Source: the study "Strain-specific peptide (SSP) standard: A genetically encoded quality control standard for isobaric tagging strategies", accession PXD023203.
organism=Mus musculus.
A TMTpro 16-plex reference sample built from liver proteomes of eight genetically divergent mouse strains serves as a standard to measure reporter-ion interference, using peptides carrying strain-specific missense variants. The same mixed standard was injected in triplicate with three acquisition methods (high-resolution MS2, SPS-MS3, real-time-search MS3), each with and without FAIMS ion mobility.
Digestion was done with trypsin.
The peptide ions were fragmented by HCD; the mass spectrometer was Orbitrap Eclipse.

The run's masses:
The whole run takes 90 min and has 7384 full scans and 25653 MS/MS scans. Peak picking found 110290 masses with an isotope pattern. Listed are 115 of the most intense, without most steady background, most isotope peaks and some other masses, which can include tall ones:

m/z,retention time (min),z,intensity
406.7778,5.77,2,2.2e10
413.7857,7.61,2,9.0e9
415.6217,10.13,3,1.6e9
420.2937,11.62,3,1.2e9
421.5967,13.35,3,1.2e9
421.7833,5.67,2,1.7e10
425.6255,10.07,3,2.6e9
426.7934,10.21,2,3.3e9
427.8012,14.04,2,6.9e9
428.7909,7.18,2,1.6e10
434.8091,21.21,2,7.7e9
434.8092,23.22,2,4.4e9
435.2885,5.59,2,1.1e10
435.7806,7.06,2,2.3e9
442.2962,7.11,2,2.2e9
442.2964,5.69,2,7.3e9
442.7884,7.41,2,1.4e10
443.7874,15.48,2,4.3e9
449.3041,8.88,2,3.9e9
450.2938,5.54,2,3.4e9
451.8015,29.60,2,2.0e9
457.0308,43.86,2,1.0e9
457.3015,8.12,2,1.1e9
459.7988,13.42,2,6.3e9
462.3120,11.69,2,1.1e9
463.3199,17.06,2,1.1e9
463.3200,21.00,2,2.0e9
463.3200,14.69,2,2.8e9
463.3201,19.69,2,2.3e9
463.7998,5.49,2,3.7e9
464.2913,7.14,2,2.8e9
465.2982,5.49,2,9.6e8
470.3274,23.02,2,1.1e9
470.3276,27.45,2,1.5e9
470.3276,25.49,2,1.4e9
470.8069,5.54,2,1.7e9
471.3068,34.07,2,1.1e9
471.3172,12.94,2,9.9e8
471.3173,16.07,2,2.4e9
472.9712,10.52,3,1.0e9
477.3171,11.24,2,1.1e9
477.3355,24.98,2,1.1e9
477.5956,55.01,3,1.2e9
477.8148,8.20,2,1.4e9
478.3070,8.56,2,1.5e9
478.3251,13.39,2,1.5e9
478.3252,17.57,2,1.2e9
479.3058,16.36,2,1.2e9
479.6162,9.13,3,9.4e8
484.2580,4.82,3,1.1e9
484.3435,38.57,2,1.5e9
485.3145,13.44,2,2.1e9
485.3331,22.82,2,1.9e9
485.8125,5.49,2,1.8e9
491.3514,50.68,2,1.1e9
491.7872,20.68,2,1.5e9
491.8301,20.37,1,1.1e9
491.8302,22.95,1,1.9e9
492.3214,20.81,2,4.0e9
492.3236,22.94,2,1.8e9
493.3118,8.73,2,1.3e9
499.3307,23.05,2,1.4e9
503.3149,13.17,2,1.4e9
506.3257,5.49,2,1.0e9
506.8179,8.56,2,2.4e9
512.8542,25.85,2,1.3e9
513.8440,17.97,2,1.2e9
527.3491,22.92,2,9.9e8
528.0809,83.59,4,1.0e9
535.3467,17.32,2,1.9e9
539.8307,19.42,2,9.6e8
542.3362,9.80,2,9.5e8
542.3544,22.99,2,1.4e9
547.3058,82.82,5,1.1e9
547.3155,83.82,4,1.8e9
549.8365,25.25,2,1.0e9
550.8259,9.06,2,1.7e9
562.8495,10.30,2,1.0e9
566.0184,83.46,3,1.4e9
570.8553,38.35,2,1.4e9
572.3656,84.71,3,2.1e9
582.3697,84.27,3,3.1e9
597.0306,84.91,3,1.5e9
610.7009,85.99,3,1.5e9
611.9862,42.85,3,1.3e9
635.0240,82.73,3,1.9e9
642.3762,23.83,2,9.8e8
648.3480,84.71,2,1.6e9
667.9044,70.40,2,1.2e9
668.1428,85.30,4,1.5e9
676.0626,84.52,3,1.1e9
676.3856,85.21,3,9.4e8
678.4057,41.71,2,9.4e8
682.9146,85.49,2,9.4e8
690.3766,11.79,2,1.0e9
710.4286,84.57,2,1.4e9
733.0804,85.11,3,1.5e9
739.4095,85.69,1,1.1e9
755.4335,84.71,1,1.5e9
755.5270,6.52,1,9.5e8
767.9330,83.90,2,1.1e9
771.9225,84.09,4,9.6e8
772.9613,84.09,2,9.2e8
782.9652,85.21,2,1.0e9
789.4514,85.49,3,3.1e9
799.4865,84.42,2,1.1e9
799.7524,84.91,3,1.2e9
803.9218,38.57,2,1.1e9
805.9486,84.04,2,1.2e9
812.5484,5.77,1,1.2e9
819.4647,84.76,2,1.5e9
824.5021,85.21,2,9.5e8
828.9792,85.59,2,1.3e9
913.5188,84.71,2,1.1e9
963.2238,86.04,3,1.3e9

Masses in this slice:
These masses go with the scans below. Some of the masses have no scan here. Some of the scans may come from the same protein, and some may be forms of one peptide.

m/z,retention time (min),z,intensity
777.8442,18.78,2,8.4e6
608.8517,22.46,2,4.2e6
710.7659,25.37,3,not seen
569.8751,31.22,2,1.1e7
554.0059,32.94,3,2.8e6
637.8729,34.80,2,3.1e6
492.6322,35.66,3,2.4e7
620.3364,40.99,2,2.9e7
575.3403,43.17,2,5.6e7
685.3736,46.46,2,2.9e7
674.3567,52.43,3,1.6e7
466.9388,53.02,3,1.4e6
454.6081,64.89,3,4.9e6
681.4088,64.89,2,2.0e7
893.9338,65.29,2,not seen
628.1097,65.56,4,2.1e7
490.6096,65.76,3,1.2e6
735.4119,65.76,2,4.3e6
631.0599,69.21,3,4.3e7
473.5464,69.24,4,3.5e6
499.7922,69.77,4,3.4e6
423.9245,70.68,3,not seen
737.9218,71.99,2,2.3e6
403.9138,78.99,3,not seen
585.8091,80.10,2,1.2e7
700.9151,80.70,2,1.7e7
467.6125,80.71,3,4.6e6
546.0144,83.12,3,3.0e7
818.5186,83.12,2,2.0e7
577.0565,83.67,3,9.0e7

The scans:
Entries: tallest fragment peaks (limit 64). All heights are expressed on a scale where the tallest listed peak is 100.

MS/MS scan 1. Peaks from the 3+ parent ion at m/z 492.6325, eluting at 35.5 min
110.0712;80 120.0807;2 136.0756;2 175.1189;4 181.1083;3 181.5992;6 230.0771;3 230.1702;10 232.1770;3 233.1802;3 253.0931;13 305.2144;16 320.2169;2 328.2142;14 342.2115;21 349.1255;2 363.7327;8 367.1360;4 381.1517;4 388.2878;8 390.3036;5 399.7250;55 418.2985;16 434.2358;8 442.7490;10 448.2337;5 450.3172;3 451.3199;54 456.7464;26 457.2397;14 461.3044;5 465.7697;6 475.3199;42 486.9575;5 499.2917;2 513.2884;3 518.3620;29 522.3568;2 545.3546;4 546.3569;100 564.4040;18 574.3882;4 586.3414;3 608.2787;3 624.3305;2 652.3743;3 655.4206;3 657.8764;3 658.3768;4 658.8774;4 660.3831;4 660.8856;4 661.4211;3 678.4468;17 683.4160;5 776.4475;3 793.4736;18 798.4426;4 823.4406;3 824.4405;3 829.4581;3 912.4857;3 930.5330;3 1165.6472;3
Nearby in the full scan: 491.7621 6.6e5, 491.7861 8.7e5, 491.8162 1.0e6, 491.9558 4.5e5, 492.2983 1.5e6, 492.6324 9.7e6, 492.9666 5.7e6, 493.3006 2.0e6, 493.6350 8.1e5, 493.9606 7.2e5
Marked peaks: 110.0712 (imm(H)), 230.0771 (internal DN), 253.0931 (internal HD), 305.2144 (tag ion), 342.2115 (b(4)++), 367.1360 (internal HDN), 381.1517 (internal GAHD), 390.3036 (a(1)+), 399.7250 (b(5)++), 418.2985 (b(1)+), 448.2337 (b(6)-NH3++), 451.3199 (y(1)+), 456.7464 (b(6)++), 465.7697 (y(5)++), 475.3199 (b(2)+), 486.9575 (parent-NH3+++), 513.2884 (b(7)++), 518.3620 (a(3)+), 546.3569 (b(3)+), 564.4040 (y(2)+), 655.4206 (a(4)+), 661.4211 (y(3)-NH3+), 678.4468 (y(3)+), 683.4160 (b(4)+), 776.4475 (y(4)-NH3+), 793.4736 (y(4)+), 798.4426 (b(5)+), 912.4857 (b(6)+), 930.5330 (y(5)+)
Proposed peptide: [TMTpro]-LGAHDNLK[TMTpro]
How sure: 0.99
From: Fatty acid-binding protein, intestinal (Fabp2, P55050)

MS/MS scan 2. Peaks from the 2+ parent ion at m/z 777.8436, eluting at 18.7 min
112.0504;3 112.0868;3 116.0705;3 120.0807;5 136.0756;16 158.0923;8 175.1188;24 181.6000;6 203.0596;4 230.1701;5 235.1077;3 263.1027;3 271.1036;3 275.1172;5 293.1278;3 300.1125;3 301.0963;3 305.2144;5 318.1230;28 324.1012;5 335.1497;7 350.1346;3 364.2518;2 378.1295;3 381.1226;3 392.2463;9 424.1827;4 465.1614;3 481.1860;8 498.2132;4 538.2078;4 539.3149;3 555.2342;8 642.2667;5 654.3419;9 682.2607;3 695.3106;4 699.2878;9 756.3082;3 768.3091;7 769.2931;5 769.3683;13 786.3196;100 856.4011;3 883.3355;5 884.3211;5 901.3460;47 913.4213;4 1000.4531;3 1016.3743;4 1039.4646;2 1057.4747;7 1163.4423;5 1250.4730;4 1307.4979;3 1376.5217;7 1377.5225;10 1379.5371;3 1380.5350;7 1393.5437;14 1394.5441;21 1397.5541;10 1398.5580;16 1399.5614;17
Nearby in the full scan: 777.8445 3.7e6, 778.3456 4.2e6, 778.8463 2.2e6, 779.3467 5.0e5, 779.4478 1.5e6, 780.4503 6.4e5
Marked peaks: 112.0868 (imm(R-NH3)), 120.0807 (imm(F)), 136.0756 (imm(Y)), 158.0923 (y(1)-NH3+), 175.1188 (y(1)+), 235.1077 (internal FD-CO), 263.1027 (internal FD), 305.2144 (tag ion), 318.1230 (y(2)-NH3+), 324.1012 (internal YC[Carbamidomethyl]), 335.1497 (y(2)+), 364.2518 (a(1)+), 378.1295 (internal FDD), 381.1226 (internal GYC[Carbamidomethyl]), 392.2463 (b(1)+), 465.1614 (internal FDDS), 481.1860 (y(3)-NH3+), 498.2132 (y(3)+), 538.2078 (y(4)-NH3+), 539.3149 (b(2)+), 555.2342 (y(4)+), 642.2667 (y(5)+), 654.3419 (b(3)+), 682.2607 (y(6)-NH3+), 699.2878 (y(6)+), 768.3091 (y(7)-H2O+), 769.2931 (y(7)-NH3+), 769.3683 (b(4)+), 786.3196 (y(7)+), 856.4011 (b(5)+), 883.3355 (y(8)-H2O+), 884.3211 (y(8)-NH3+), 901.3460 (y(8)+), 913.4213 (b(6)+), 1000.4531 (b(7)+), 1016.3743 (y(9)+), 1039.4646 (b(8)-H2O+), 1057.4747 (b(8)+), 1163.4423 (y(10)+)
Proposed peptide: [TMTpro]-SFDDSGSGYC[Carbamidomethyl]R
How sure: 0.99
From: Fatty acid synthase (Fasn, P19096)

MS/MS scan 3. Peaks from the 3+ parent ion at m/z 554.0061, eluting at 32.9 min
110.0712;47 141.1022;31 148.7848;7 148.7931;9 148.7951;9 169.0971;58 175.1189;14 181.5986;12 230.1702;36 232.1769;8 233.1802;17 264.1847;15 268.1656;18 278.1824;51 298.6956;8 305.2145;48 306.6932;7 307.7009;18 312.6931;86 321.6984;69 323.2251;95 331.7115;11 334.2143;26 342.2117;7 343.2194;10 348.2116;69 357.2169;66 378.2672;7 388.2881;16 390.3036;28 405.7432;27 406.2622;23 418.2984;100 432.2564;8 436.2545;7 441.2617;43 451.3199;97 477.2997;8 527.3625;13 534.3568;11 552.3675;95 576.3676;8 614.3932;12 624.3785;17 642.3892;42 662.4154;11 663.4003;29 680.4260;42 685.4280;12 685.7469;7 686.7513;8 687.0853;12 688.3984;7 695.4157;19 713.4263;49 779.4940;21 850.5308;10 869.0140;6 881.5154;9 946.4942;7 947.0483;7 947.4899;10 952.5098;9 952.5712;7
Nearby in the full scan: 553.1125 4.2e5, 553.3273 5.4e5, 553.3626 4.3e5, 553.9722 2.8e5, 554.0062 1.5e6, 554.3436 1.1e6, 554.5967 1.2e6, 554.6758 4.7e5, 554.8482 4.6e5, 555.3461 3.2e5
Marked peaks: 110.0712 (imm(H)), 141.1022 (internal AP-CO), 169.0971 (internal AP), 268.1656 (internal PAV), 278.1824 (b(2)++), 305.2145 (tag ion), 312.6931 (b(3)-H2O++), 321.6984 (b(3)++), 331.7115 (y(3)-H2O++), 348.2116 (b(4)-H2O++), 357.2169 (b(4)++), 390.3036 (a(1)+), 405.7432 (b(5)++), 418.2984 (b(1)+), 432.2564 (b(6)-H2O++), 441.2617 (b(6)++), 451.3199 (y(1)+), 527.3625 (a(2)+), 534.3568 (y(2)-H2O+), 552.3675 (y(2)+), 614.3932 (a(3)+), 624.3785 (b(3)-H2O+), 642.3892 (b(3)+), 662.4154 (y(3)-H2O+), 663.4003 (y(3)-NH3+), 680.4260 (y(3)+), 685.4280 (a(4)+), 695.4157 (b(4)-H2O+), 713.4263 (b(4)+), 779.4940 (y(4)+), 850.5308 (y(5)+), 881.5154 (b(6)+)
Proposed peptide: [TMTpro]-LHSAPAVQTK[TMTpro]
How sure: 0.99
From: Trifunctional enzyme subunit beta, mitochondrial (Hadhb, Q99JY0)

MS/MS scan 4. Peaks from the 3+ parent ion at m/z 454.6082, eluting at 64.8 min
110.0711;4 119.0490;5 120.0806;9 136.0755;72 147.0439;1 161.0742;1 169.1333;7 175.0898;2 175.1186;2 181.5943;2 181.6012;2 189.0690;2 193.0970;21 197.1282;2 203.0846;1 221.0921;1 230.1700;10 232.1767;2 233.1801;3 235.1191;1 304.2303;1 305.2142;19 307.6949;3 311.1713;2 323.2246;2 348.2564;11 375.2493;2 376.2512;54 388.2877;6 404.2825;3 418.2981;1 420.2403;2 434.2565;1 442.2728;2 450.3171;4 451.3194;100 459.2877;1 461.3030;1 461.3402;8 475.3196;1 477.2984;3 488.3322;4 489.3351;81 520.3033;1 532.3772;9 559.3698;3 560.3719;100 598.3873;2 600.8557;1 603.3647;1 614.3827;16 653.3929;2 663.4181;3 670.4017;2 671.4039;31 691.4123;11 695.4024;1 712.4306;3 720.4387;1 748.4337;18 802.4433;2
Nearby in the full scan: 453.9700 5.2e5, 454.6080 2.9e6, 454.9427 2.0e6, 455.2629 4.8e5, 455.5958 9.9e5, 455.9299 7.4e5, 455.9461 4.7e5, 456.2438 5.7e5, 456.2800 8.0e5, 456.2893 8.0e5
Marked peaks: 136.0755 (imm(Y)), 161.0742 (internal MG-CO), 175.0898 (internal AM-CO), 189.0690 (internal MG), 193.0970 (internal GY-CO), 203.0846 (internal AM), 221.0921 (internal GY), 305.2142 (tag ion), 307.6949 (y(2)++), 348.2564 (a(1)+), 376.2512 (b(1)+), 451.3194 (y(1)+), 461.3402 (a(2)+), 489.3351 (b(2)+), 532.3772 (a(3)+), 560.3719 (b(3)+), 614.3827 (y(2)+), 653.3929 (y(3)-H2O+), 663.4181 (a(4)+), 671.4039 (y(3)+), 691.4123 (b(4)+), 720.4387 (a(5)+), 748.4337 (b(5)+), 802.4433 (y(4)+)
Proposed peptide: [TMTpro]-ALAMGYK[TMTpro]
How sure: 0.99
From: Trifunctional enzyme subunit beta, mitochondrial (Hadhb, Q99JY0)

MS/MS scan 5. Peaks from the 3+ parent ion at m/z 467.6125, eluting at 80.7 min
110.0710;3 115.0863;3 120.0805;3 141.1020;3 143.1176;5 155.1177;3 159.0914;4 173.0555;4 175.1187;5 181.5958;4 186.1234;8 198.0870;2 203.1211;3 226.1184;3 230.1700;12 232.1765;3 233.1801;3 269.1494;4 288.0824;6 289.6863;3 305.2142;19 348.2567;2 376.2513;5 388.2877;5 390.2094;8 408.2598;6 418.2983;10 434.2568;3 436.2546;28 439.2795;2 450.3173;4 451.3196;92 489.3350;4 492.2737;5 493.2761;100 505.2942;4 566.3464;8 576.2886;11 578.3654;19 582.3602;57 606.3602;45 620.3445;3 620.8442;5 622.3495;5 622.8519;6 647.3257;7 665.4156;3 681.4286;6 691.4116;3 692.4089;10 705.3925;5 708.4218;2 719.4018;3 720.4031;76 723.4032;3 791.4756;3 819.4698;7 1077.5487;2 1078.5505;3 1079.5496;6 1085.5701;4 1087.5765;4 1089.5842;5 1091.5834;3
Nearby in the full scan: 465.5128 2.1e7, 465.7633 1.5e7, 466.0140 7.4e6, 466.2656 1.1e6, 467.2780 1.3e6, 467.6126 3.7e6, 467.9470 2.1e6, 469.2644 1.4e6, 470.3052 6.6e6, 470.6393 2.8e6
Marked peaks: 305.2142 (tag ion), 408.2598 (a(1)+), 436.2546 (b(1)+), 451.3196 (y(1)+), 493.2761 (b(2)+), 578.3654 (a(3)+), 582.3602 (y(2)+), 606.3602 (b(3)+), 681.4286 (y(3)+), 692.4089 (a(4)+), 720.4031 (b(4)+), 791.4756 (a(5)+), 819.4698 (b(5)+)
Proposed peptide: [TMTpro]-MGINVMK[TMTpro]
How sure: 0.98
From: Fatty acid-binding protein, intestinal (Fabp2, P55050)

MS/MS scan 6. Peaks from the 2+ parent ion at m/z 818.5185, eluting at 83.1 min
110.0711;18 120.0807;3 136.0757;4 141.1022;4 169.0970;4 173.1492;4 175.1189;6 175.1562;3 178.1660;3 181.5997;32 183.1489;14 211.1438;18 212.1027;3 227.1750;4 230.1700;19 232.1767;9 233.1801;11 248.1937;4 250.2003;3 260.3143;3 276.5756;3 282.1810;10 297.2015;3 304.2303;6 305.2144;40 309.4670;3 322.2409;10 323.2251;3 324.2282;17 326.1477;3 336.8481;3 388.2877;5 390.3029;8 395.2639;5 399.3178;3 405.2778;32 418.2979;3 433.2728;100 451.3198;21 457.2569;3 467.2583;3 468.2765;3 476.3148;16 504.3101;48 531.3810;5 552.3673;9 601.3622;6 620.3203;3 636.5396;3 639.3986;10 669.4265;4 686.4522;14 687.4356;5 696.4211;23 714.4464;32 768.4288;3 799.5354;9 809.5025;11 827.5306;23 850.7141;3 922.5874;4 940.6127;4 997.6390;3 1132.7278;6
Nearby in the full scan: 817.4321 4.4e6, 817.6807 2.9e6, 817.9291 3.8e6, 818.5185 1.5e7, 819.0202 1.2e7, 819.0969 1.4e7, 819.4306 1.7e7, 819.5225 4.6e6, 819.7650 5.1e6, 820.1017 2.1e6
Marked peaks: 141.1022 (internal AP-CO), 169.0970 (internal AP), 183.1489 (internal PL-CO), 211.1438 (internal PL), 227.1750 (internal LL), 282.1810 (internal APL), 305.2144 (tag ion), 324.2282 (internal PLL), 395.2639 (internal APLL), 405.2778 (a(1)+), 433.2728 (b(1)+), 451.3198 (y(1)+), 476.3148 (a(2)+), 504.3101 (b(2)+), 552.3673 (y(2)+), 601.3622 (b(3)+), 639.3986 (y(3)+), 686.4522 (a(4)+), 696.4211 (y(4)+), 714.4464 (b(4)+), 799.5354 (a(5)+), 809.5025 (y(5)+), 827.5306 (b(5)+), 922.5874 (y(6)+), 940.6127 (b(6)+), 997.6390 (b(7)+), 1132.7278 (y(8)+)
Proposed peptide: [TMTpro]-QAPLLIGSTK[TMTpro]
How sure: 0.99
From: Fatty acid synthase (Fasn, P19096)

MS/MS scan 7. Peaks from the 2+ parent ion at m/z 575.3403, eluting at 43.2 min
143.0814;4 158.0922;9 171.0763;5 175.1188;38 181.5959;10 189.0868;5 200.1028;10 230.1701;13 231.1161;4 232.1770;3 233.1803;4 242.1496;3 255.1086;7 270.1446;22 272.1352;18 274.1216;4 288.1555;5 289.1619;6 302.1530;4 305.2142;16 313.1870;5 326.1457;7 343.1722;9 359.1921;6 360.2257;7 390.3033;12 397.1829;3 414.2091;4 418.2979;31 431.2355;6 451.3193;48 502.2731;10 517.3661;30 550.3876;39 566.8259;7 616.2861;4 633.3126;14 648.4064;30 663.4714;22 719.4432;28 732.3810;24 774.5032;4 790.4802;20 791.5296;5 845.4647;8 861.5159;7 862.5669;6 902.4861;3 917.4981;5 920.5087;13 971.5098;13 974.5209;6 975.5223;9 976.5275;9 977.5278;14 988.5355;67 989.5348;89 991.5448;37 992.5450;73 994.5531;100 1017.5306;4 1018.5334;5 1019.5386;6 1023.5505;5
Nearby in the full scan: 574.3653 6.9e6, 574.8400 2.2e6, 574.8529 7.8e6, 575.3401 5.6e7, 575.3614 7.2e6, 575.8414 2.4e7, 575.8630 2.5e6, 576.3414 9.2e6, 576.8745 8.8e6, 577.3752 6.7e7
Marked peaks: 158.0922 (y(1)-NH3+), 175.1188 (y(1)+), 272.1352 (y(2)-NH3+), 274.1216 (internal MAA), 289.1619 (y(2)+), 302.1530 (internal VMA), 305.2142 (tag ion), 343.1722 (y(3)-NH3+), 390.3033 (a(1)+), 414.2091 (y(4)-NH3+), 418.2979 (b(1)+), 431.2355 (y(4)+), 502.2731 (y(5)+), 517.3661 (b(2)+), 566.8259 (parent-NH3++), 616.2861 (y(6)-NH3+), 633.3126 (y(6)+), 648.4064 (b(3)+), 719.4432 (b(4)+), 732.3810 (y(7)+), 790.4802 (b(5)+), 861.5159 (b(6)+)
Proposed peptide: [TMTpro]-LVMAAANR
How sure: 0.99
From: Trifunctional enzyme subunit beta, mitochondrial (Hadhb, Q99JY0)

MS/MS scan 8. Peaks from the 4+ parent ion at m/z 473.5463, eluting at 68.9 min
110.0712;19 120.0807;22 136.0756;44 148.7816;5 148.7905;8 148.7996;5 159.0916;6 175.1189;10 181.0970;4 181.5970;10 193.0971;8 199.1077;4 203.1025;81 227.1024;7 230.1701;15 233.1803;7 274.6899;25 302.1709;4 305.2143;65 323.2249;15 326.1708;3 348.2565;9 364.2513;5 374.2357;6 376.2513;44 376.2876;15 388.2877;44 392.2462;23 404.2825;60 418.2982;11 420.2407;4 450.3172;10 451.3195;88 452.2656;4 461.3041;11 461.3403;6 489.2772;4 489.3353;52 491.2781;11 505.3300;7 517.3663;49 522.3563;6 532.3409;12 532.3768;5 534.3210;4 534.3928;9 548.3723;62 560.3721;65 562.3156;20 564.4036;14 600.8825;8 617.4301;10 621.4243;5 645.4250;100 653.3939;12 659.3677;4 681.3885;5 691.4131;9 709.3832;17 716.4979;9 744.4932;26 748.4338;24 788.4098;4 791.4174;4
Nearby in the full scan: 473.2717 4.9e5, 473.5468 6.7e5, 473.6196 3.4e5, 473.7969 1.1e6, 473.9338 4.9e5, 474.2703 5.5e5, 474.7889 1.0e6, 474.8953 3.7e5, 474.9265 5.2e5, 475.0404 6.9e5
Compared with scan 4, this peptide measures about 529.35 Da heavier. The peaks in common include that scan's b(1)+, b(2)+, b(3)+, b(4)+, b(5)+ and y(1)+.
Marked peaks: 136.0756 (imm(Y)), 274.6899 (y(2)++), 305.2143 (tag ion), 348.2565 (a(1)+), 376.2513 (b(1)+), 451.3195 (y(1)+), 461.3403 (a(2)+), 489.3353 (b(2)+), 532.3768 (a(3)+), 548.3723 (y(2)+), 560.3721 (b(3)+), 600.8825 (y(5)++), 653.3939 (internal GYK[TMTpro]), 691.4131 (b(4)+), 748.4338 (b(5)+)
Proposed peptide: [TMTpro]-ALAMGYK[TMTpro]PK[TMTpro]
How sure: 0.99
From: Trifunctional enzyme subunit beta, mitochondrial (Hadhb, Q99JY0)

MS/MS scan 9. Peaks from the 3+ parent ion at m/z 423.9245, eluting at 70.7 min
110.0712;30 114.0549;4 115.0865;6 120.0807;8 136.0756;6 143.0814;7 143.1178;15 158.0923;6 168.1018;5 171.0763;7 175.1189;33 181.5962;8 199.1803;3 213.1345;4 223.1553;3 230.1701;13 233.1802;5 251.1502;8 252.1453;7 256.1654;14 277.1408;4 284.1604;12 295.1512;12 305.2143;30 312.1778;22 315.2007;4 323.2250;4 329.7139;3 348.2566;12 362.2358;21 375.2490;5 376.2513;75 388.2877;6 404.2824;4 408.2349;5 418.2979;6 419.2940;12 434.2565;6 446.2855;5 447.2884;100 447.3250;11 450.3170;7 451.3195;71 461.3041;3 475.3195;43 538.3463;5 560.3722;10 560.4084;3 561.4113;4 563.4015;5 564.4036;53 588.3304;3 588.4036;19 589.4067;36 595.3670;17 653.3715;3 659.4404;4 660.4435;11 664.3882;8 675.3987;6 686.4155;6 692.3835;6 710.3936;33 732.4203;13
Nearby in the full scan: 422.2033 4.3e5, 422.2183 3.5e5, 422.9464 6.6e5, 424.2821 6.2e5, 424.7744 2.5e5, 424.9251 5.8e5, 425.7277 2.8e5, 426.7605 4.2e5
Marked peaks: 110.0712 (imm(H)), 158.0923 (y(1)-NH3+), 175.1189 (y(1)+), 213.1345 (y(3)++), 223.1553 (internal LH-CO), 251.1502 (internal LH), 295.1512 (y(2)-NH3+), 305.2143 (tag ion), 312.1778 (y(2)+), 348.2566 (a(1)+), 376.2513 (b(1)+), 408.2349 (y(3)-NH3+), 419.2940 (a(2)+), 447.2884 (b(2)+), 538.3463 (y(4)+), 560.3722 (b(3)+), 595.3670 (y(5)+), 675.3987 (b(4)+), 692.3835 (y(6)-H2O+), 710.3936 (y(6)+), 732.4203 (b(5)+)
Proposed peptide: [TMTpro]-AALS[Formyl]GLLHR
How sure: 0.90
From: Trifunctional enzyme subunit beta, mitochondrial (Hadhb, Q99JY0)

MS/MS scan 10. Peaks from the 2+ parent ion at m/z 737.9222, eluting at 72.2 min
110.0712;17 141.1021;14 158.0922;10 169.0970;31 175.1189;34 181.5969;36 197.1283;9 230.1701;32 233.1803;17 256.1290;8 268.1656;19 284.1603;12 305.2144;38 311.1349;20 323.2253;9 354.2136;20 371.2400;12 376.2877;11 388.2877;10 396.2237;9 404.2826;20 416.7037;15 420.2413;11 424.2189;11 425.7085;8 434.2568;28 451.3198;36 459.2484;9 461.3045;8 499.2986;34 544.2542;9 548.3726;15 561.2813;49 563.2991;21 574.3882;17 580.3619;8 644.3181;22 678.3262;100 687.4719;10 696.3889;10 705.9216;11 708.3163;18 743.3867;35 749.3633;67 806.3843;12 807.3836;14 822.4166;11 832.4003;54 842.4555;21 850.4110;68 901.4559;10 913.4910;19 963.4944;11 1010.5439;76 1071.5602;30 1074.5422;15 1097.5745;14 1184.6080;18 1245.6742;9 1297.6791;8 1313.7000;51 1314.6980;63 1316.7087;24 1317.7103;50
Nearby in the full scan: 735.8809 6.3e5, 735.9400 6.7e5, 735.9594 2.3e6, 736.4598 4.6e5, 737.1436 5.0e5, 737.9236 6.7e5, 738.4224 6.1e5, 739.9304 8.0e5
Marked peaks: 158.0922 (y(1)-NH3+), 175.1189 (y(1)+), 305.2144 (tag ion), 354.2136 (y(3)-NH3+), 371.2400 (y(3)+), 376.2877 (a(1)+), 404.2826 (b(1)+), 461.3045 (b(2)+), 499.2986 (y(5)+), 574.3882 (b(3)+), 687.4719 (b(4)+), 901.4559 (y(8)+), 1071.5602 (y(10)+)
Proposed peptide: [TMTpro]-VGLIC[Carbamidomethyl]EGAPVR
How sure: 0.90
From: Aminomethyltransferase, mitochondrial (Amt, Q8CFA2)

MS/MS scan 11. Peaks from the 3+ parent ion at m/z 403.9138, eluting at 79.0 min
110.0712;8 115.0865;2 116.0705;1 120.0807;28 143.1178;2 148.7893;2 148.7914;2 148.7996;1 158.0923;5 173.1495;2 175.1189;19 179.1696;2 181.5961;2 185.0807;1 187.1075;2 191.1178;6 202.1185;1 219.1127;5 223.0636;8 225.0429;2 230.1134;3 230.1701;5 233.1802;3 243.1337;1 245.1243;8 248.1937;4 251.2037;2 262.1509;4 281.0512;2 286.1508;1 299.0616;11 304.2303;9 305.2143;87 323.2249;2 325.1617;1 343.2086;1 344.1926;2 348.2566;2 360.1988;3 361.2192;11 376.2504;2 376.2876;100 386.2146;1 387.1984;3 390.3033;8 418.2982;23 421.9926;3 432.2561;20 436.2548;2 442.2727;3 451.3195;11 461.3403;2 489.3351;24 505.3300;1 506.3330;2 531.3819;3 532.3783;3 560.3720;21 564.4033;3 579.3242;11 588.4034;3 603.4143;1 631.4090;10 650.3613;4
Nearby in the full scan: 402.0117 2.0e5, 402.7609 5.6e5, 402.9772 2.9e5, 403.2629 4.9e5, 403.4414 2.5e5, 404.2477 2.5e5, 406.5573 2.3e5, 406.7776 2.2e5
Marked peaks: 120.0807 (imm(F)), 158.0923 (y(1)-NH3+), 175.1189 (y(1)+), 245.1243 (y(2)-NH3+), 262.1509 (y(2)+), 305.2143 (tag ion), 343.2086 (y(3)-H2O+), 344.1926 (y(3)-NH3+), 361.2192 (y(3)+), 390.3033 (a(1)+), 418.2982 (b(1)+), 432.2561 (y(4)+), 461.3403 (a(2)+), 489.3351 (b(2)+), 532.3783 (a(3)+), 560.3720 (b(3)+), 579.3242 (y(5)+), 603.4143 (a(4)+), 631.4090 (b(4)+), 650.3613 (y(6)+)
Proposed peptide: [TMTpro]-LAAAFAVSR
How sure: 0.99
From: Trifunctional enzyme subunit beta, mitochondrial (Hadhb, Q99JY0)

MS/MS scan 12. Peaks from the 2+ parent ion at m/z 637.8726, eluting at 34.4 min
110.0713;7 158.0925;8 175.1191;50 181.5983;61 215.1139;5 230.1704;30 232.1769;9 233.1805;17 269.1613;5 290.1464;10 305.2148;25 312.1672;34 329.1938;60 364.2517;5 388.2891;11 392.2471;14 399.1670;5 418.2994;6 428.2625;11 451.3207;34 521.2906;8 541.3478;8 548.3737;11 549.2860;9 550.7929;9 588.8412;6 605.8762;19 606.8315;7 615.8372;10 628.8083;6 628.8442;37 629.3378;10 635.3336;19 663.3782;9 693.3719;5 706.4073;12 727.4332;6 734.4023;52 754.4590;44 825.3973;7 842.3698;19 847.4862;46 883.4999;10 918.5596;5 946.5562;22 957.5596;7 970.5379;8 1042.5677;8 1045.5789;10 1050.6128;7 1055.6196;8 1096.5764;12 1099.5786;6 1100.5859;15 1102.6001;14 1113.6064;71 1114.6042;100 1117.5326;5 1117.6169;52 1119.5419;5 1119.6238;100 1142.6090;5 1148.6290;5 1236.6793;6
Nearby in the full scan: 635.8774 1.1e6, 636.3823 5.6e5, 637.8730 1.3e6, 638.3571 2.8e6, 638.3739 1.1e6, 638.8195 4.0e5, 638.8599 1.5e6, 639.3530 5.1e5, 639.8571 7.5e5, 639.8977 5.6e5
Marked peaks: 158.0925 (y(1)-NH3+), 175.1191 (y(1)+), 215.1139 (y(2)-NH3+), 305.2148 (tag ion), 312.1672 (y(3)-NH3+), 329.1938 (y(3)+), 364.2517 (a(1)+), 392.2471 (b(1)+), 428.2625 (y(4)+), 521.2906 (b(2)+), 541.3478 (y(5)+), 635.3336 (b(4)+), 706.4073 (a(5)+), 734.4023 (b(5)+), 754.4590 (y(8)+), 847.4862 (b(6)+), 883.4999 (y(9)+), 918.5596 (a(7)+), 946.5562 (b(7)+)
Proposed peptide: [TMTpro]-SEGGVLVPGR
How sure: 0.99
From: 60 kDa lysophospholipase (Aspg, A0JNU3)

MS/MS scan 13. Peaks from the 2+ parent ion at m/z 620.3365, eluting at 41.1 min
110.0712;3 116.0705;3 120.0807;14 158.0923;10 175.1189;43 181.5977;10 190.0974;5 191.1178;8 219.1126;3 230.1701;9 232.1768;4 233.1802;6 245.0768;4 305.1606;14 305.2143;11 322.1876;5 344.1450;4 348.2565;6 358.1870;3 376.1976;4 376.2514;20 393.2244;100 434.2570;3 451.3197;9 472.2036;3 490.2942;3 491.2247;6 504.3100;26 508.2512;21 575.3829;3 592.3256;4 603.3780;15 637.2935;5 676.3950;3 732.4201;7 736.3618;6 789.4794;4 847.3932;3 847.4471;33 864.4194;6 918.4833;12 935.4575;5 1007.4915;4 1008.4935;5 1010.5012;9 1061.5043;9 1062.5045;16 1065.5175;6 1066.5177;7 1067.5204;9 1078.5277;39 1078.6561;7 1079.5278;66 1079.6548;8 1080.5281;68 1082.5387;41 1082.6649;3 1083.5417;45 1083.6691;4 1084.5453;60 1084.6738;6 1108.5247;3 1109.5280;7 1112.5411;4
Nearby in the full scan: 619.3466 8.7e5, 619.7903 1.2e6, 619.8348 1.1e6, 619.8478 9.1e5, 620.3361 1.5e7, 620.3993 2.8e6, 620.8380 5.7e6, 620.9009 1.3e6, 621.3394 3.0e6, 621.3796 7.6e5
Marked peaks: 120.0807 (imm(F)), 158.0923 (y(1)-NH3+), 175.1189 (y(1)+), 191.1178 (internal AF-CO), 219.1126 (internal AF), 245.0768 (internal ED), 305.1606 (y(2)-NH3+), 305.2143 (tag ion), 322.1876 (y(2)+), 344.1450 (internal VED), 348.2565 (a(1)+), 376.1976 (y(3)-NH3+), 376.2514 (b(1)+), 393.2244 (y(3)+), 472.2036 (internal QVED), 491.2247 (y(4)-NH3+), 504.3100 (b(2)+), 508.2512 (y(4)+), 575.3829 (a(3)+), 603.3780 (b(3)+), 637.2935 (y(5)+), 732.4201 (b(4)+), 736.3618 (y(6)+), 847.3932 (y(7)-NH3+), 847.4471 (b(5)+), 864.4194 (y(7)+), 918.4833 (b(6)+)
Proposed peptide: [TMTpro]-AQVEDAFR
How sure: 0.99
From: Fatty acid synthase (Fasn, P19096)

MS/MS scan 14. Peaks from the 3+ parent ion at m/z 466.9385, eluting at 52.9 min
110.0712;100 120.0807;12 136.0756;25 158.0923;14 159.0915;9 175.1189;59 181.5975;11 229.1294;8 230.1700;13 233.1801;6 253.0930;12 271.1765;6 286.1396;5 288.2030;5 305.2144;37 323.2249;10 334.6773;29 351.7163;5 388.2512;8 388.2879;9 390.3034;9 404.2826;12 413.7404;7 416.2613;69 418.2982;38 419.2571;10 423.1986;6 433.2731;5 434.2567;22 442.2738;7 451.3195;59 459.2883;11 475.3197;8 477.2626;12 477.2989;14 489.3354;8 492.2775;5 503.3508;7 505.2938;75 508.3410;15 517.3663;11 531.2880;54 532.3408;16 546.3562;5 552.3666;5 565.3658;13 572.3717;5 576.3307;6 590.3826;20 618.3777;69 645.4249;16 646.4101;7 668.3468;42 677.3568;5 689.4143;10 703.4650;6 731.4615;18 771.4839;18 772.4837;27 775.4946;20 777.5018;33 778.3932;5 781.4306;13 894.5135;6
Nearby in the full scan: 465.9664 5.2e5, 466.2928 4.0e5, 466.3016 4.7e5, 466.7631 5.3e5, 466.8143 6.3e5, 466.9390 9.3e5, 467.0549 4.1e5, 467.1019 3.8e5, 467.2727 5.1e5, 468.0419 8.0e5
Marked peaks: 110.0712 (imm(H)), 158.0923 (y(1)-NH3+), 175.1189 (y(1)+), 229.1294 (y(2)-NH3+), 253.0930 (internal HD), 286.1396 (internal DGL), 305.2144 (tag ion), 334.6773 (y(6)++), 416.2613 (y(4)+), 423.1986 (internal IHDG), 434.2567 (b(1)+), 477.2989 (a(2)+), 492.2775 (b(6)++), 505.2938 (b(2)+), 531.2880 (y(5)+), 590.3826 (a(3)+), 618.3777 (b(3)+), 668.3468 (y(6)+), 703.4650 (a(4)+), 731.4615 (b(4)+), 781.4306 (y(7)+), 894.5135 (y(8)+)
Proposed peptide: [TMTpro]-T[Formyl]ALIHDGLAR
How sure: 0.90
From: Small ribosomal subunit protein eS12 (Rps12, P63323)

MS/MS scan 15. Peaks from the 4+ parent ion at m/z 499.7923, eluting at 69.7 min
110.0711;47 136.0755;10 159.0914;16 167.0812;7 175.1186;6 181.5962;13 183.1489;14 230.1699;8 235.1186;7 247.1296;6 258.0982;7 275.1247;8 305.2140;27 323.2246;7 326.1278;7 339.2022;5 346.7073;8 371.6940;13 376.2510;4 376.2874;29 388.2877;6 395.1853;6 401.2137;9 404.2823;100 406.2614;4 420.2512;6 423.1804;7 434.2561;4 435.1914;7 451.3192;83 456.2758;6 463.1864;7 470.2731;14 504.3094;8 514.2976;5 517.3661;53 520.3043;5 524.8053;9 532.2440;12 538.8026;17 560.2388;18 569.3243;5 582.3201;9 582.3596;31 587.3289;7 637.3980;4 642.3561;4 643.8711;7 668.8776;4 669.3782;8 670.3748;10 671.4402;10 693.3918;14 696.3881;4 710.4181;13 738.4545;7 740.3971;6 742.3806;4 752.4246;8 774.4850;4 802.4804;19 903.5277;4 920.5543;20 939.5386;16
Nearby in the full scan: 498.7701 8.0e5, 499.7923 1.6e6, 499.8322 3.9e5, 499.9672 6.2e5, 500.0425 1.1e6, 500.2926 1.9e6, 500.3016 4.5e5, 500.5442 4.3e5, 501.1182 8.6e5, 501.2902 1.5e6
Marked peaks: 110.0711 (imm(H)), 235.1186 (internal HP), 247.1296 (internal HH-CO), 275.1247 (internal HH), 305.2140 (tag ion), 326.1278 (internal GMH), 339.2022 (internal PIQ), 376.2874 (a(1)+), 404.2823 (b(1)+), 423.1804 (internal PGMH), 451.3192 (y(1)+), 463.1864 (internal GMHH), 470.2731 (b(6)++), 517.3661 (b(2)+), 538.8026 (b(7)++), 560.2388 (internal PGMHH), 582.3596 (y(2)+), 587.3289 (b(8)++), 643.8711 (b(9)++), 671.4402 (b(4)+), 693.3918 (y(3)-NH3+), 710.4181 (y(3)+), 740.3971 (y(10)++), 774.4850 (a(5)+), 802.4804 (b(5)+), 903.5277 (y(5)-NH3+), 920.5543 (y(5)+), 939.5386 (b(6)+)
Proposed peptide: [TMTpro]-VLPGMHHPIQMK[TMTpro]
How sure: 0.99
From: CUGBP Elav-like family member 1 (Celf1, P28659)

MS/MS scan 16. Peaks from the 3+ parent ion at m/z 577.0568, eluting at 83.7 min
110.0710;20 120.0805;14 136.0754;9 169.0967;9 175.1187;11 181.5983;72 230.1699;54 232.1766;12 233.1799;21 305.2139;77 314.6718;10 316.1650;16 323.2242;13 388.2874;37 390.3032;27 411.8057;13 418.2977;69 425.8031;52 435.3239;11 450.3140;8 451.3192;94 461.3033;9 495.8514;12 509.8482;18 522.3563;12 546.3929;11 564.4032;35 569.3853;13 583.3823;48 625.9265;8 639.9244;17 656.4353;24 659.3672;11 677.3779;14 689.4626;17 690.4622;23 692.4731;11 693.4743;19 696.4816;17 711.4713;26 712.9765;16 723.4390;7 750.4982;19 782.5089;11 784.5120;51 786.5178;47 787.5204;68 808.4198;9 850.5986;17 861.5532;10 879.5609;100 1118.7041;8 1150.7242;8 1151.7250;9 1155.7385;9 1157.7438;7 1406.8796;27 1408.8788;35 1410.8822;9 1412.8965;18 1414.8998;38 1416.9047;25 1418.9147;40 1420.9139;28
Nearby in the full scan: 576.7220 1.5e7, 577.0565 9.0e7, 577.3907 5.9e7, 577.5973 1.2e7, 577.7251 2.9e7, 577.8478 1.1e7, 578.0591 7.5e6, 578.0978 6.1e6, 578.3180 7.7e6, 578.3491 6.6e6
Marked peaks: 120.0805 (imm(F)), 305.2139 (tag ion), 316.1650 (internal PAF), 390.3032 (a(1)+), 418.2977 (b(1)+), 425.8031 (b(2)++), 451.3192 (y(1)+), 509.8482 (b(4)++), 546.3929 (y(2)-H2O+), 564.4032 (y(2)+), 583.3823 (b(5)++), 639.9244 (b(6)++), 656.4353 (y(6)++), 711.4713 (y(3)+), 782.5089 (y(4)+), 850.5986 (b(2)+), 879.5609 (y(5)+)
Proposed peptide: [TMTpro]-LK[TMTpro]PAFIK[TMTpro]
How sure: 0.99
From: Trifunctional enzyme subunit beta, mitochondrial (Hadhb, Q99JY0)

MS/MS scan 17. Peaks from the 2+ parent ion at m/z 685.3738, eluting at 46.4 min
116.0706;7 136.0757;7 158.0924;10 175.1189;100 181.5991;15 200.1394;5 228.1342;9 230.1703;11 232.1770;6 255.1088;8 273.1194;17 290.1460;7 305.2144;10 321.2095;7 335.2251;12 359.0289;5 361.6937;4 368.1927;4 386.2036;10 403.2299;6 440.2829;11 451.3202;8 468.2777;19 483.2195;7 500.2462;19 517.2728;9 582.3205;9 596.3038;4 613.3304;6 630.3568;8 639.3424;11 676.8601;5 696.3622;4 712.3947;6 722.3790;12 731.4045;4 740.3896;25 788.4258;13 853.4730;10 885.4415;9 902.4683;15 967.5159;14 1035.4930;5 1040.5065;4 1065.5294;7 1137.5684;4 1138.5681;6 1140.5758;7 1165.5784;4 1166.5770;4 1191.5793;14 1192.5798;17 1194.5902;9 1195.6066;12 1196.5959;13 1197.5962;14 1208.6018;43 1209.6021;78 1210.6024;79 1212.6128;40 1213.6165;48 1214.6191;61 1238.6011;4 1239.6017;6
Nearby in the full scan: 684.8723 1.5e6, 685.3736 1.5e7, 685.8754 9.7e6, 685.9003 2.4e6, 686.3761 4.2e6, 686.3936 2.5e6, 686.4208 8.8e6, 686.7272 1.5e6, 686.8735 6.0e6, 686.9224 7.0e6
Marked peaks: 136.0757 (imm(Y)), 158.0924 (y(1)-NH3+), 175.1189 (y(1)+), 273.1194 (y(2)-NH3+), 290.1460 (y(2)+), 305.2144 (tag ion), 386.2036 (y(3)-NH3+), 403.2299 (y(3)+), 440.2829 (a(1)+), 468.2777 (b(1)+), 500.2462 (y(4)-NH3+), 517.2728 (y(4)+), 582.3205 (b(2)+), 613.3304 (y(5)-NH3+), 630.3568 (y(5)+), 639.3424 (b(3)+), 676.8601 (parent-NH3++), 712.3947 (a(4)+), 722.3790 (b(4)-H2O+), 731.4045 (y(6)+), 740.3896 (b(4)+), 788.4258 (y(7)+), 853.4730 (b(5)+), 885.4415 (y(8)-NH3+), 902.4683 (y(8)+), 967.5159 (b(6)+)
Proposed peptide: [TMTpro]-YNGTLNLDR
How sure: 0.99
From: Fatty acid synthase (Fasn, P19096)

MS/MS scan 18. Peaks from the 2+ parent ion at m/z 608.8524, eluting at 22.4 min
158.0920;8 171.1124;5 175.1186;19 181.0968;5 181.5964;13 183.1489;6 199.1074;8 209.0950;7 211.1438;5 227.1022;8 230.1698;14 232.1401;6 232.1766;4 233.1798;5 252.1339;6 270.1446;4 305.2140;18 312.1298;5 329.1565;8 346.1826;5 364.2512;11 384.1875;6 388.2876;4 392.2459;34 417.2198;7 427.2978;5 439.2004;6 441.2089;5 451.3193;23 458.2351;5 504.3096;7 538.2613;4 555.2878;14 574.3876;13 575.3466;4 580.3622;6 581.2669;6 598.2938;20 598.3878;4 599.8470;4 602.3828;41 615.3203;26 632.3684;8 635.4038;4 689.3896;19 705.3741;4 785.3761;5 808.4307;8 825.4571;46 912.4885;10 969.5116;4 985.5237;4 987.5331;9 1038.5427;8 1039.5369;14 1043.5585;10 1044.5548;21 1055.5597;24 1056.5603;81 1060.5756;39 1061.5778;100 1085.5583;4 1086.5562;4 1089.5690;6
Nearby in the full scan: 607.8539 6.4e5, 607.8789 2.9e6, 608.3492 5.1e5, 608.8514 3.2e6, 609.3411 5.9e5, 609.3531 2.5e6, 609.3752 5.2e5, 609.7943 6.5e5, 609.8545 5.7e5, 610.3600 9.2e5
Marked peaks: 158.0920 (y(1)-NH3+), 175.1186 (y(1)+), 232.1401 (y(2)+), 252.1339 (internal PTA-H2O), 270.1446 (internal PTA), 305.2140 (tag ion), 329.1565 (y(3)-NH3+), 346.1826 (y(3)+), 364.2512 (a(1)+), 384.1875 (internal PTAN), 392.2459 (b(1)+), 417.2198 (y(4)+), 441.2089 (internal PTANG), 574.3876 (a(3)+), 598.2938 (y(6)-NH3+), 599.8470 (parent-H2O++), 602.3828 (b(3)+), 615.3203 (y(6)+), 808.4307 (y(8)-NH3+), 825.4571 (y(8)+)
Proposed peptide: [TMTpro]-SPLPTANGR
How sure: 0.99
From: Hemopexin (Hpx, Q91X72)

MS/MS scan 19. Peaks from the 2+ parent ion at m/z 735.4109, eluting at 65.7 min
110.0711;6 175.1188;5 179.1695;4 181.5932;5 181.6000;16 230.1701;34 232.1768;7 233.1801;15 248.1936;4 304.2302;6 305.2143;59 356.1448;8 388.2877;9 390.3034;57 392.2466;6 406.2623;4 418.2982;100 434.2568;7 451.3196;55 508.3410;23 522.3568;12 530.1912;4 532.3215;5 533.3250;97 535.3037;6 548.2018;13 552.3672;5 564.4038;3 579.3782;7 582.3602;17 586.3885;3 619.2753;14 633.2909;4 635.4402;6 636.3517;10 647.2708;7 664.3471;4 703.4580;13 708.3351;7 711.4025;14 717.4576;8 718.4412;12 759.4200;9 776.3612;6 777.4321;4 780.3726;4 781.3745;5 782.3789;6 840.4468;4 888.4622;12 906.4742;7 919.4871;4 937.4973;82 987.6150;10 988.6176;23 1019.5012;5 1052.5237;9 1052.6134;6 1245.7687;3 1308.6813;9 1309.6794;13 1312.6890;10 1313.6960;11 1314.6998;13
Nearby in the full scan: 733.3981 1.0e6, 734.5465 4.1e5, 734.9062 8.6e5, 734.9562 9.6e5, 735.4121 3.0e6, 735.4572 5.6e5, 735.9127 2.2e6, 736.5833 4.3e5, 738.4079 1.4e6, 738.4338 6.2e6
Marked peaks: 305.2143 (tag ion), 356.1448 (internal PEE), 390.3034 (a(1)+), 418.2982 (b(1)+), 451.3196 (y(1)+), 533.3250 (b(2)+), 582.3602 (y(2)+), 711.4025 (y(3)+), 759.4200 (b(4)+), 840.4468 (y(4)+), 888.4622 (b(5)+), 919.4871 (y(5)-H2O+), 937.4973 (y(5)+), 1019.5012 (b(6)+), 1052.5237 (y(6)+)
Proposed peptide: [TMTpro]-LDPEEMK[TMTpro]
How sure: 0.99
From: Mitochondrial import receptor subunit TOM5 homolog (Tomm5, B1AXP6)

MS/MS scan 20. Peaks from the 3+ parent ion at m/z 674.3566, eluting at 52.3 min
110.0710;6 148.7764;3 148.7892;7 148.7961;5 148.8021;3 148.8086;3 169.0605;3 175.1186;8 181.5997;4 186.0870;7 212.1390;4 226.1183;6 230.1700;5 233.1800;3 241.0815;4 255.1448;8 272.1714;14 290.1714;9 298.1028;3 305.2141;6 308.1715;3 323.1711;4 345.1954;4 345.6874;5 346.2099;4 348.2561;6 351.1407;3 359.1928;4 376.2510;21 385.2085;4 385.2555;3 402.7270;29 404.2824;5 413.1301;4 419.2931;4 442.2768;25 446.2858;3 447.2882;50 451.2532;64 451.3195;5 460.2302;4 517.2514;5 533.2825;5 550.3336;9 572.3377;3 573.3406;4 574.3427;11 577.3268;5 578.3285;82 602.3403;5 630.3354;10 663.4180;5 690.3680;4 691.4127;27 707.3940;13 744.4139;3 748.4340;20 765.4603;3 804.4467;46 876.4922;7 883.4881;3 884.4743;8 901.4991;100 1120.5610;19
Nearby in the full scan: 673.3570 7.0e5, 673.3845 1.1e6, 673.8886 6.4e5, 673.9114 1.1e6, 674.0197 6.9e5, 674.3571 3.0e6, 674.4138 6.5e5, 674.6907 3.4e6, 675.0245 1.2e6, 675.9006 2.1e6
Marked peaks: 110.0710 (imm(H)), 175.1186 (y(1)+), 186.0870 (internal GQ), 226.1183 (internal PQ), 255.1448 (y(2)-NH3+), 272.1714 (y(2)+), 290.1714 (y(5)++), 305.2141 (tag ion), 308.1715 (internal HGL), 323.1711 (internal PPQ), 345.6874 (y(6)-NH3++), 348.2561 (a(1)+), 376.2510 (b(1)+), 385.2555 (y(3)+), 402.7270 (y(7)++), 419.2931 (a(2)+), 442.2768 (y(4)+), 447.2882 (b(2)+), 451.2532 (y(8)++), 460.2302 (internal PPQH), 517.2514 (internal PPQHG), 533.2825 (internal PQHGL), 550.3336 (a(3)+), 578.3285 (b(3)+), 630.3354 (internal PPQHGL), 663.4180 (a(4)+), 690.3680 (y(6)-NH3+), 691.4127 (b(4)+), 707.3940 (y(6)+), 748.4340 (b(5)+), 804.4467 (y(7)+), 876.4922 (b(6)+), 884.4743 (y(8)-NH3+), 901.4991 (y(8)+), 1120.5610 (b(8)+)
Proposed peptide: [TMTpro]-AAMLGQEDPPQHGLPR
How sure: 0.99
From: Fatty acid synthase (Fasn, P19096)

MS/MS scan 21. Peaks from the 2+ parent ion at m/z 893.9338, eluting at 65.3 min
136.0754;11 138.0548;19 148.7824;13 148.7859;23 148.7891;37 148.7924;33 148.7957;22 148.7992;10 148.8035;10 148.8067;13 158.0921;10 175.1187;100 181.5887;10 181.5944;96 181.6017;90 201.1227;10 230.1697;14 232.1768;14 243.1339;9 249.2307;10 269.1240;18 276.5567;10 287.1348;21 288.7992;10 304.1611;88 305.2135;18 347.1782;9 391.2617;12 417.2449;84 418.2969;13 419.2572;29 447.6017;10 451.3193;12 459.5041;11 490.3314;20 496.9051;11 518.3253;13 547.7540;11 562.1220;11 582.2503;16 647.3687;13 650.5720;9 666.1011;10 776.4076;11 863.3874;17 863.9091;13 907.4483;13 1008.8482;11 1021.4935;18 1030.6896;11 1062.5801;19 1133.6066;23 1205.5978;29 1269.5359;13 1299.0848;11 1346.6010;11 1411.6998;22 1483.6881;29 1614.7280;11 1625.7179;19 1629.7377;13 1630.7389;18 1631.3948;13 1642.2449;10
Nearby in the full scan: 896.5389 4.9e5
Marked peaks: 136.0754 (imm(Y)), 158.0921 (y(1)-NH3+), 175.1187 (y(1)+), 287.1348 (y(2)-NH3+), 304.1611 (y(2)+), 305.2135 (tag ion), 391.2617 (a(1)+), 417.2449 (y(3)+), 419.2572 (b(1)+), 490.3314 (a(2)+), 518.3253 (b(2)+), 647.3687 (b(3)+), 776.4076 (b(4)+), 863.3874 (y(7)-NH3+), 907.4483 (b(5)+), 1021.4935 (b(6)+), 1269.5359 (y(10)+)
Proposed peptide: [TMTpro]-NVET[Formyl]MNYADIER
How sure: 0.90
From: Dihydrolipoyllysine-residue succinyltransferase component of 2-oxoglutarate dehydrogenase complex, mitochondrial (Dlst, Q9D2G2)

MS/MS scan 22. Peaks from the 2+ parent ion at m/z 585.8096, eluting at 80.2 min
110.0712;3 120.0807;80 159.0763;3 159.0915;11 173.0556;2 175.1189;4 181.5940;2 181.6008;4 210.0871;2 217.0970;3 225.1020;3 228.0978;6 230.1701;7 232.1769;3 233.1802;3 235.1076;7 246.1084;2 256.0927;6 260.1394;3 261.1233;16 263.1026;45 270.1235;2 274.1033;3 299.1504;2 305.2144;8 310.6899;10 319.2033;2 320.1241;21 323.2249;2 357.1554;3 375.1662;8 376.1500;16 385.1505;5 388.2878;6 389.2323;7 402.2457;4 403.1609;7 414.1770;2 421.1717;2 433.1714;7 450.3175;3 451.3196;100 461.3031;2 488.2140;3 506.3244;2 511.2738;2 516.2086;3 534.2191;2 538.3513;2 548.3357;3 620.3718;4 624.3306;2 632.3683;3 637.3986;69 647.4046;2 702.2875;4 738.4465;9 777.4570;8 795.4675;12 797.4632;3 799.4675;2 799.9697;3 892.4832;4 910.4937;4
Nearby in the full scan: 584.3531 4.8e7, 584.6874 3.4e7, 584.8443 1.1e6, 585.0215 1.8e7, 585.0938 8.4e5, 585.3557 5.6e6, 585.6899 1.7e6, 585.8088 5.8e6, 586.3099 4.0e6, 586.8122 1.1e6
Marked peaks: 120.0807 (imm(F)), 159.0763 (internal GT), 159.0915 (imm(W)), 173.0556 (internal DG), 235.1076 (internal FD-CO), 256.0927 (internal DGT-H2O), 261.1233 (b(2)+), 263.1026 (internal FD), 274.1033 (internal DGT), 305.2144 (tag ion), 320.1241 (internal FDG), 376.1500 (b(3)+), 389.2323 (y(4)-H2O++), 421.1717 (internal FDGT), 433.1714 (b(4)+), 451.3196 (y(1)+), 516.2086 (b(5)-H2O+), 534.2191 (b(5)+), 620.3718 (y(2)-NH3+), 637.3986 (y(2)+), 702.2875 (b(6)-H2O+), 738.4465 (y(3)+), 777.4570 (y(4)-H2O+), 795.4675 (y(4)+), 892.4832 (y(5)-H2O+), 910.4937 (y(5)+)
Proposed peptide: [Acetyl]-AFDGTWK[TMTpro]
How sure: 0.99
From: Fatty acid-binding protein, intestinal (Fabp2, P55050)

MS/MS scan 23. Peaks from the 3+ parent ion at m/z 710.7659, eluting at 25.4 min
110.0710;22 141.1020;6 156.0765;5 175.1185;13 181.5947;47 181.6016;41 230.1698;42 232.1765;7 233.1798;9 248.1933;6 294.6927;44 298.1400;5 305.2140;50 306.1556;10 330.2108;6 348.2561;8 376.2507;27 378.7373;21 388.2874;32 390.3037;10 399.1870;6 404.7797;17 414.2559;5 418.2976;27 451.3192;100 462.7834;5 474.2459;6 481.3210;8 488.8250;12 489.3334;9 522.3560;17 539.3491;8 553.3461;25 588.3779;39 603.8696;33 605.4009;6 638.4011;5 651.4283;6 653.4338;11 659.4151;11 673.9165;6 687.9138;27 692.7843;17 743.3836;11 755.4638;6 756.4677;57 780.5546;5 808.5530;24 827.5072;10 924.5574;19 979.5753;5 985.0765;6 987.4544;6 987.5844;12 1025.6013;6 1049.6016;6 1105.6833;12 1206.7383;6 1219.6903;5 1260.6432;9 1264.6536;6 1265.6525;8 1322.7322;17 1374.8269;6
Marked peaks: 110.0710 (imm(H)), 294.6927 (y(2)++), 298.1400 (internal PAE), 305.2140 (tag ion), 306.1556 (internal PAH), 330.2108 (y(3)++), 348.2561 (a(1)+), 376.2507 (b(1)+), 378.7373 (y(4)++), 399.1870 (internal PAET), 404.7797 (b(2)++), 414.2559 (y(5)++), 451.3192 (y(1)+), 462.7834 (y(6)++), 474.2459 (internal PAPAH), 488.8250 (b(4)++), 553.3461 (b(5)++), 588.3779 (y(2)+), 603.8696 (b(6)++), 659.4151 (y(3)+), 687.9138 (b(8)++), 756.4677 (y(4)+), 780.5546 (a(2)+), 808.5530 (b(2)+), 827.5072 (y(5)+), 924.5574 (y(6)+), 1025.6013 (y(7)+), 1105.6833 (b(5)+), 1206.7383 (b(6)+), 1322.7322 (y(10)+), 1374.8269 (b(8)+)
Proposed peptide: [TMTpro]-AK[TMTpro]PAETPAPAHK[TMTpro]
How sure: 0.99
From: Dihydrolipoyllysine-residue succinyltransferase component of 2-oxoglutarate dehydrogenase complex, mitochondrial (Dlst, Q9D2G2)

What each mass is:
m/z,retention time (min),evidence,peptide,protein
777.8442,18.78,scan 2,[TMTpro]-SFDDSGSGYC[Carbamidomethyl]R,Fasn
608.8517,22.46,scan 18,[TMTpro]-SPLPTANGR,Hpx
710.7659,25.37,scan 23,[TMTpro]-AK[TMTpro]PAETPAPAHK[TMTpro],Dlst
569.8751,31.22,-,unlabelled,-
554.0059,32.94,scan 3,[TMTpro]-LHSAPAVQTK[TMTpro],Hadhb
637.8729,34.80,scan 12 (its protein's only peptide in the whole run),[TMTpro]-SEGGVLVPGR,Aspg (rests on one peptide)
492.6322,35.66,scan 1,[TMTpro]-LGAHDNLK[TMTpro],Fabp2
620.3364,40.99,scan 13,[TMTpro]-AQVEDAFR,Fasn
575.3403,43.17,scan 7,[TMTpro]-LVMAAANR,Hadhb
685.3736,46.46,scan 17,[TMTpro]-YNGTLNLDR,Fasn
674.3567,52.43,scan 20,[TMTpro]-AAMLGQEDPPQHGLPR,Fasn
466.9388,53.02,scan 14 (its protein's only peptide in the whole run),[TMTpro]-T[Formyl]ALIHDGLAR,Rps12 (rests on one peptide)
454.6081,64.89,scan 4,[TMTpro]-ALAMGYK[TMTpro],Hadhb
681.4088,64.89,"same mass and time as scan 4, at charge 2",[TMTpro]-ALAMGYK[TMTpro],Hadhb
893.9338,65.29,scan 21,[TMTpro]-NVET[Formyl]MNYADIER,Dlst
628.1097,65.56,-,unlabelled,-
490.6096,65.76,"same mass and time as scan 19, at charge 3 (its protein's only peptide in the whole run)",[TMTpro]-LDPEEMK[TMTpro],Tomm5 (rests on one peptide)
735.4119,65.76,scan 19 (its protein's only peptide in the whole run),[TMTpro]-LDPEEMK[TMTpro],Tomm5 (rests on one peptide)
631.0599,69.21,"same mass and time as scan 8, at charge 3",[TMTpro]-ALAMGYK[TMTpro]PK[TMTpro],Hadhb
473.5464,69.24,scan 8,[TMTpro]-ALAMGYK[TMTpro]PK[TMTpro],Hadhb
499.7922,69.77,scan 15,[TMTpro]-VLPGMHHPIQMK[TMTpro],Celf1
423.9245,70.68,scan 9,[TMTpro]-AALS[Formyl]GLLHR,Hadhb
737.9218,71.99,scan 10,[TMTpro]-VGLIC[Carbamidomethyl]EGAPVR,Amt
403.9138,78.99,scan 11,[TMTpro]-LAAAFAVSR,Hadhb
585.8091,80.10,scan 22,[Acetyl]-AFDGTWK[TMTpro],Fabp2
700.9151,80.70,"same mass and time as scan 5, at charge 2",[TMTpro]-MGINVMK[TMTpro],Fabp2
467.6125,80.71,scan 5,[TMTpro]-MGINVMK[TMTpro],Fabp2
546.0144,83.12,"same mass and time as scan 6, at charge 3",[TMTpro]-QAPLLIGSTK[TMTpro],Fasn
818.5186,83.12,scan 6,[TMTpro]-QAPLLIGSTK[TMTpro],Fasn
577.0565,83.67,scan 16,[TMTpro]-LK[TMTpro]PAFIK[TMTpro],Hadhb

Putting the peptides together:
- Scans 1, 5 and 22: 3 peptides of Fatty acid-binding protein, intestinal (Fabp2, P55050). These scans cover residues 2-8, 22-28 and 31-38 of its 132 residues.
- Scans 2, 6, 13, 17 and 20: 5 peptides of Fatty acid synthase (Fasn, P19096). These scans cover residues 214-224, 317-326, 1160-1175, 1827-1834 and 1989-1997 of its 2504 residues.
- Scans 3, 4, 7, 8, 9, 11 and 16: 7 peptides of Trifunctional enzyme subunit beta, mitochondrial (Hadhb, Q99JY0). These scans cover residues 33-42, 83-91, 231-239, 293-299, 327-335 and 438-445 of its 475 residues.
- Scans 21 and 23: 2 peptides of Dihydrolipoyllysine-residue succinyltransferase component of 2-oxoglutarate dehydrogenase complex, mitochondrial (Dlst, Q9D2G2). These scans cover residues 154-165 and 335-346 of its 454 residues.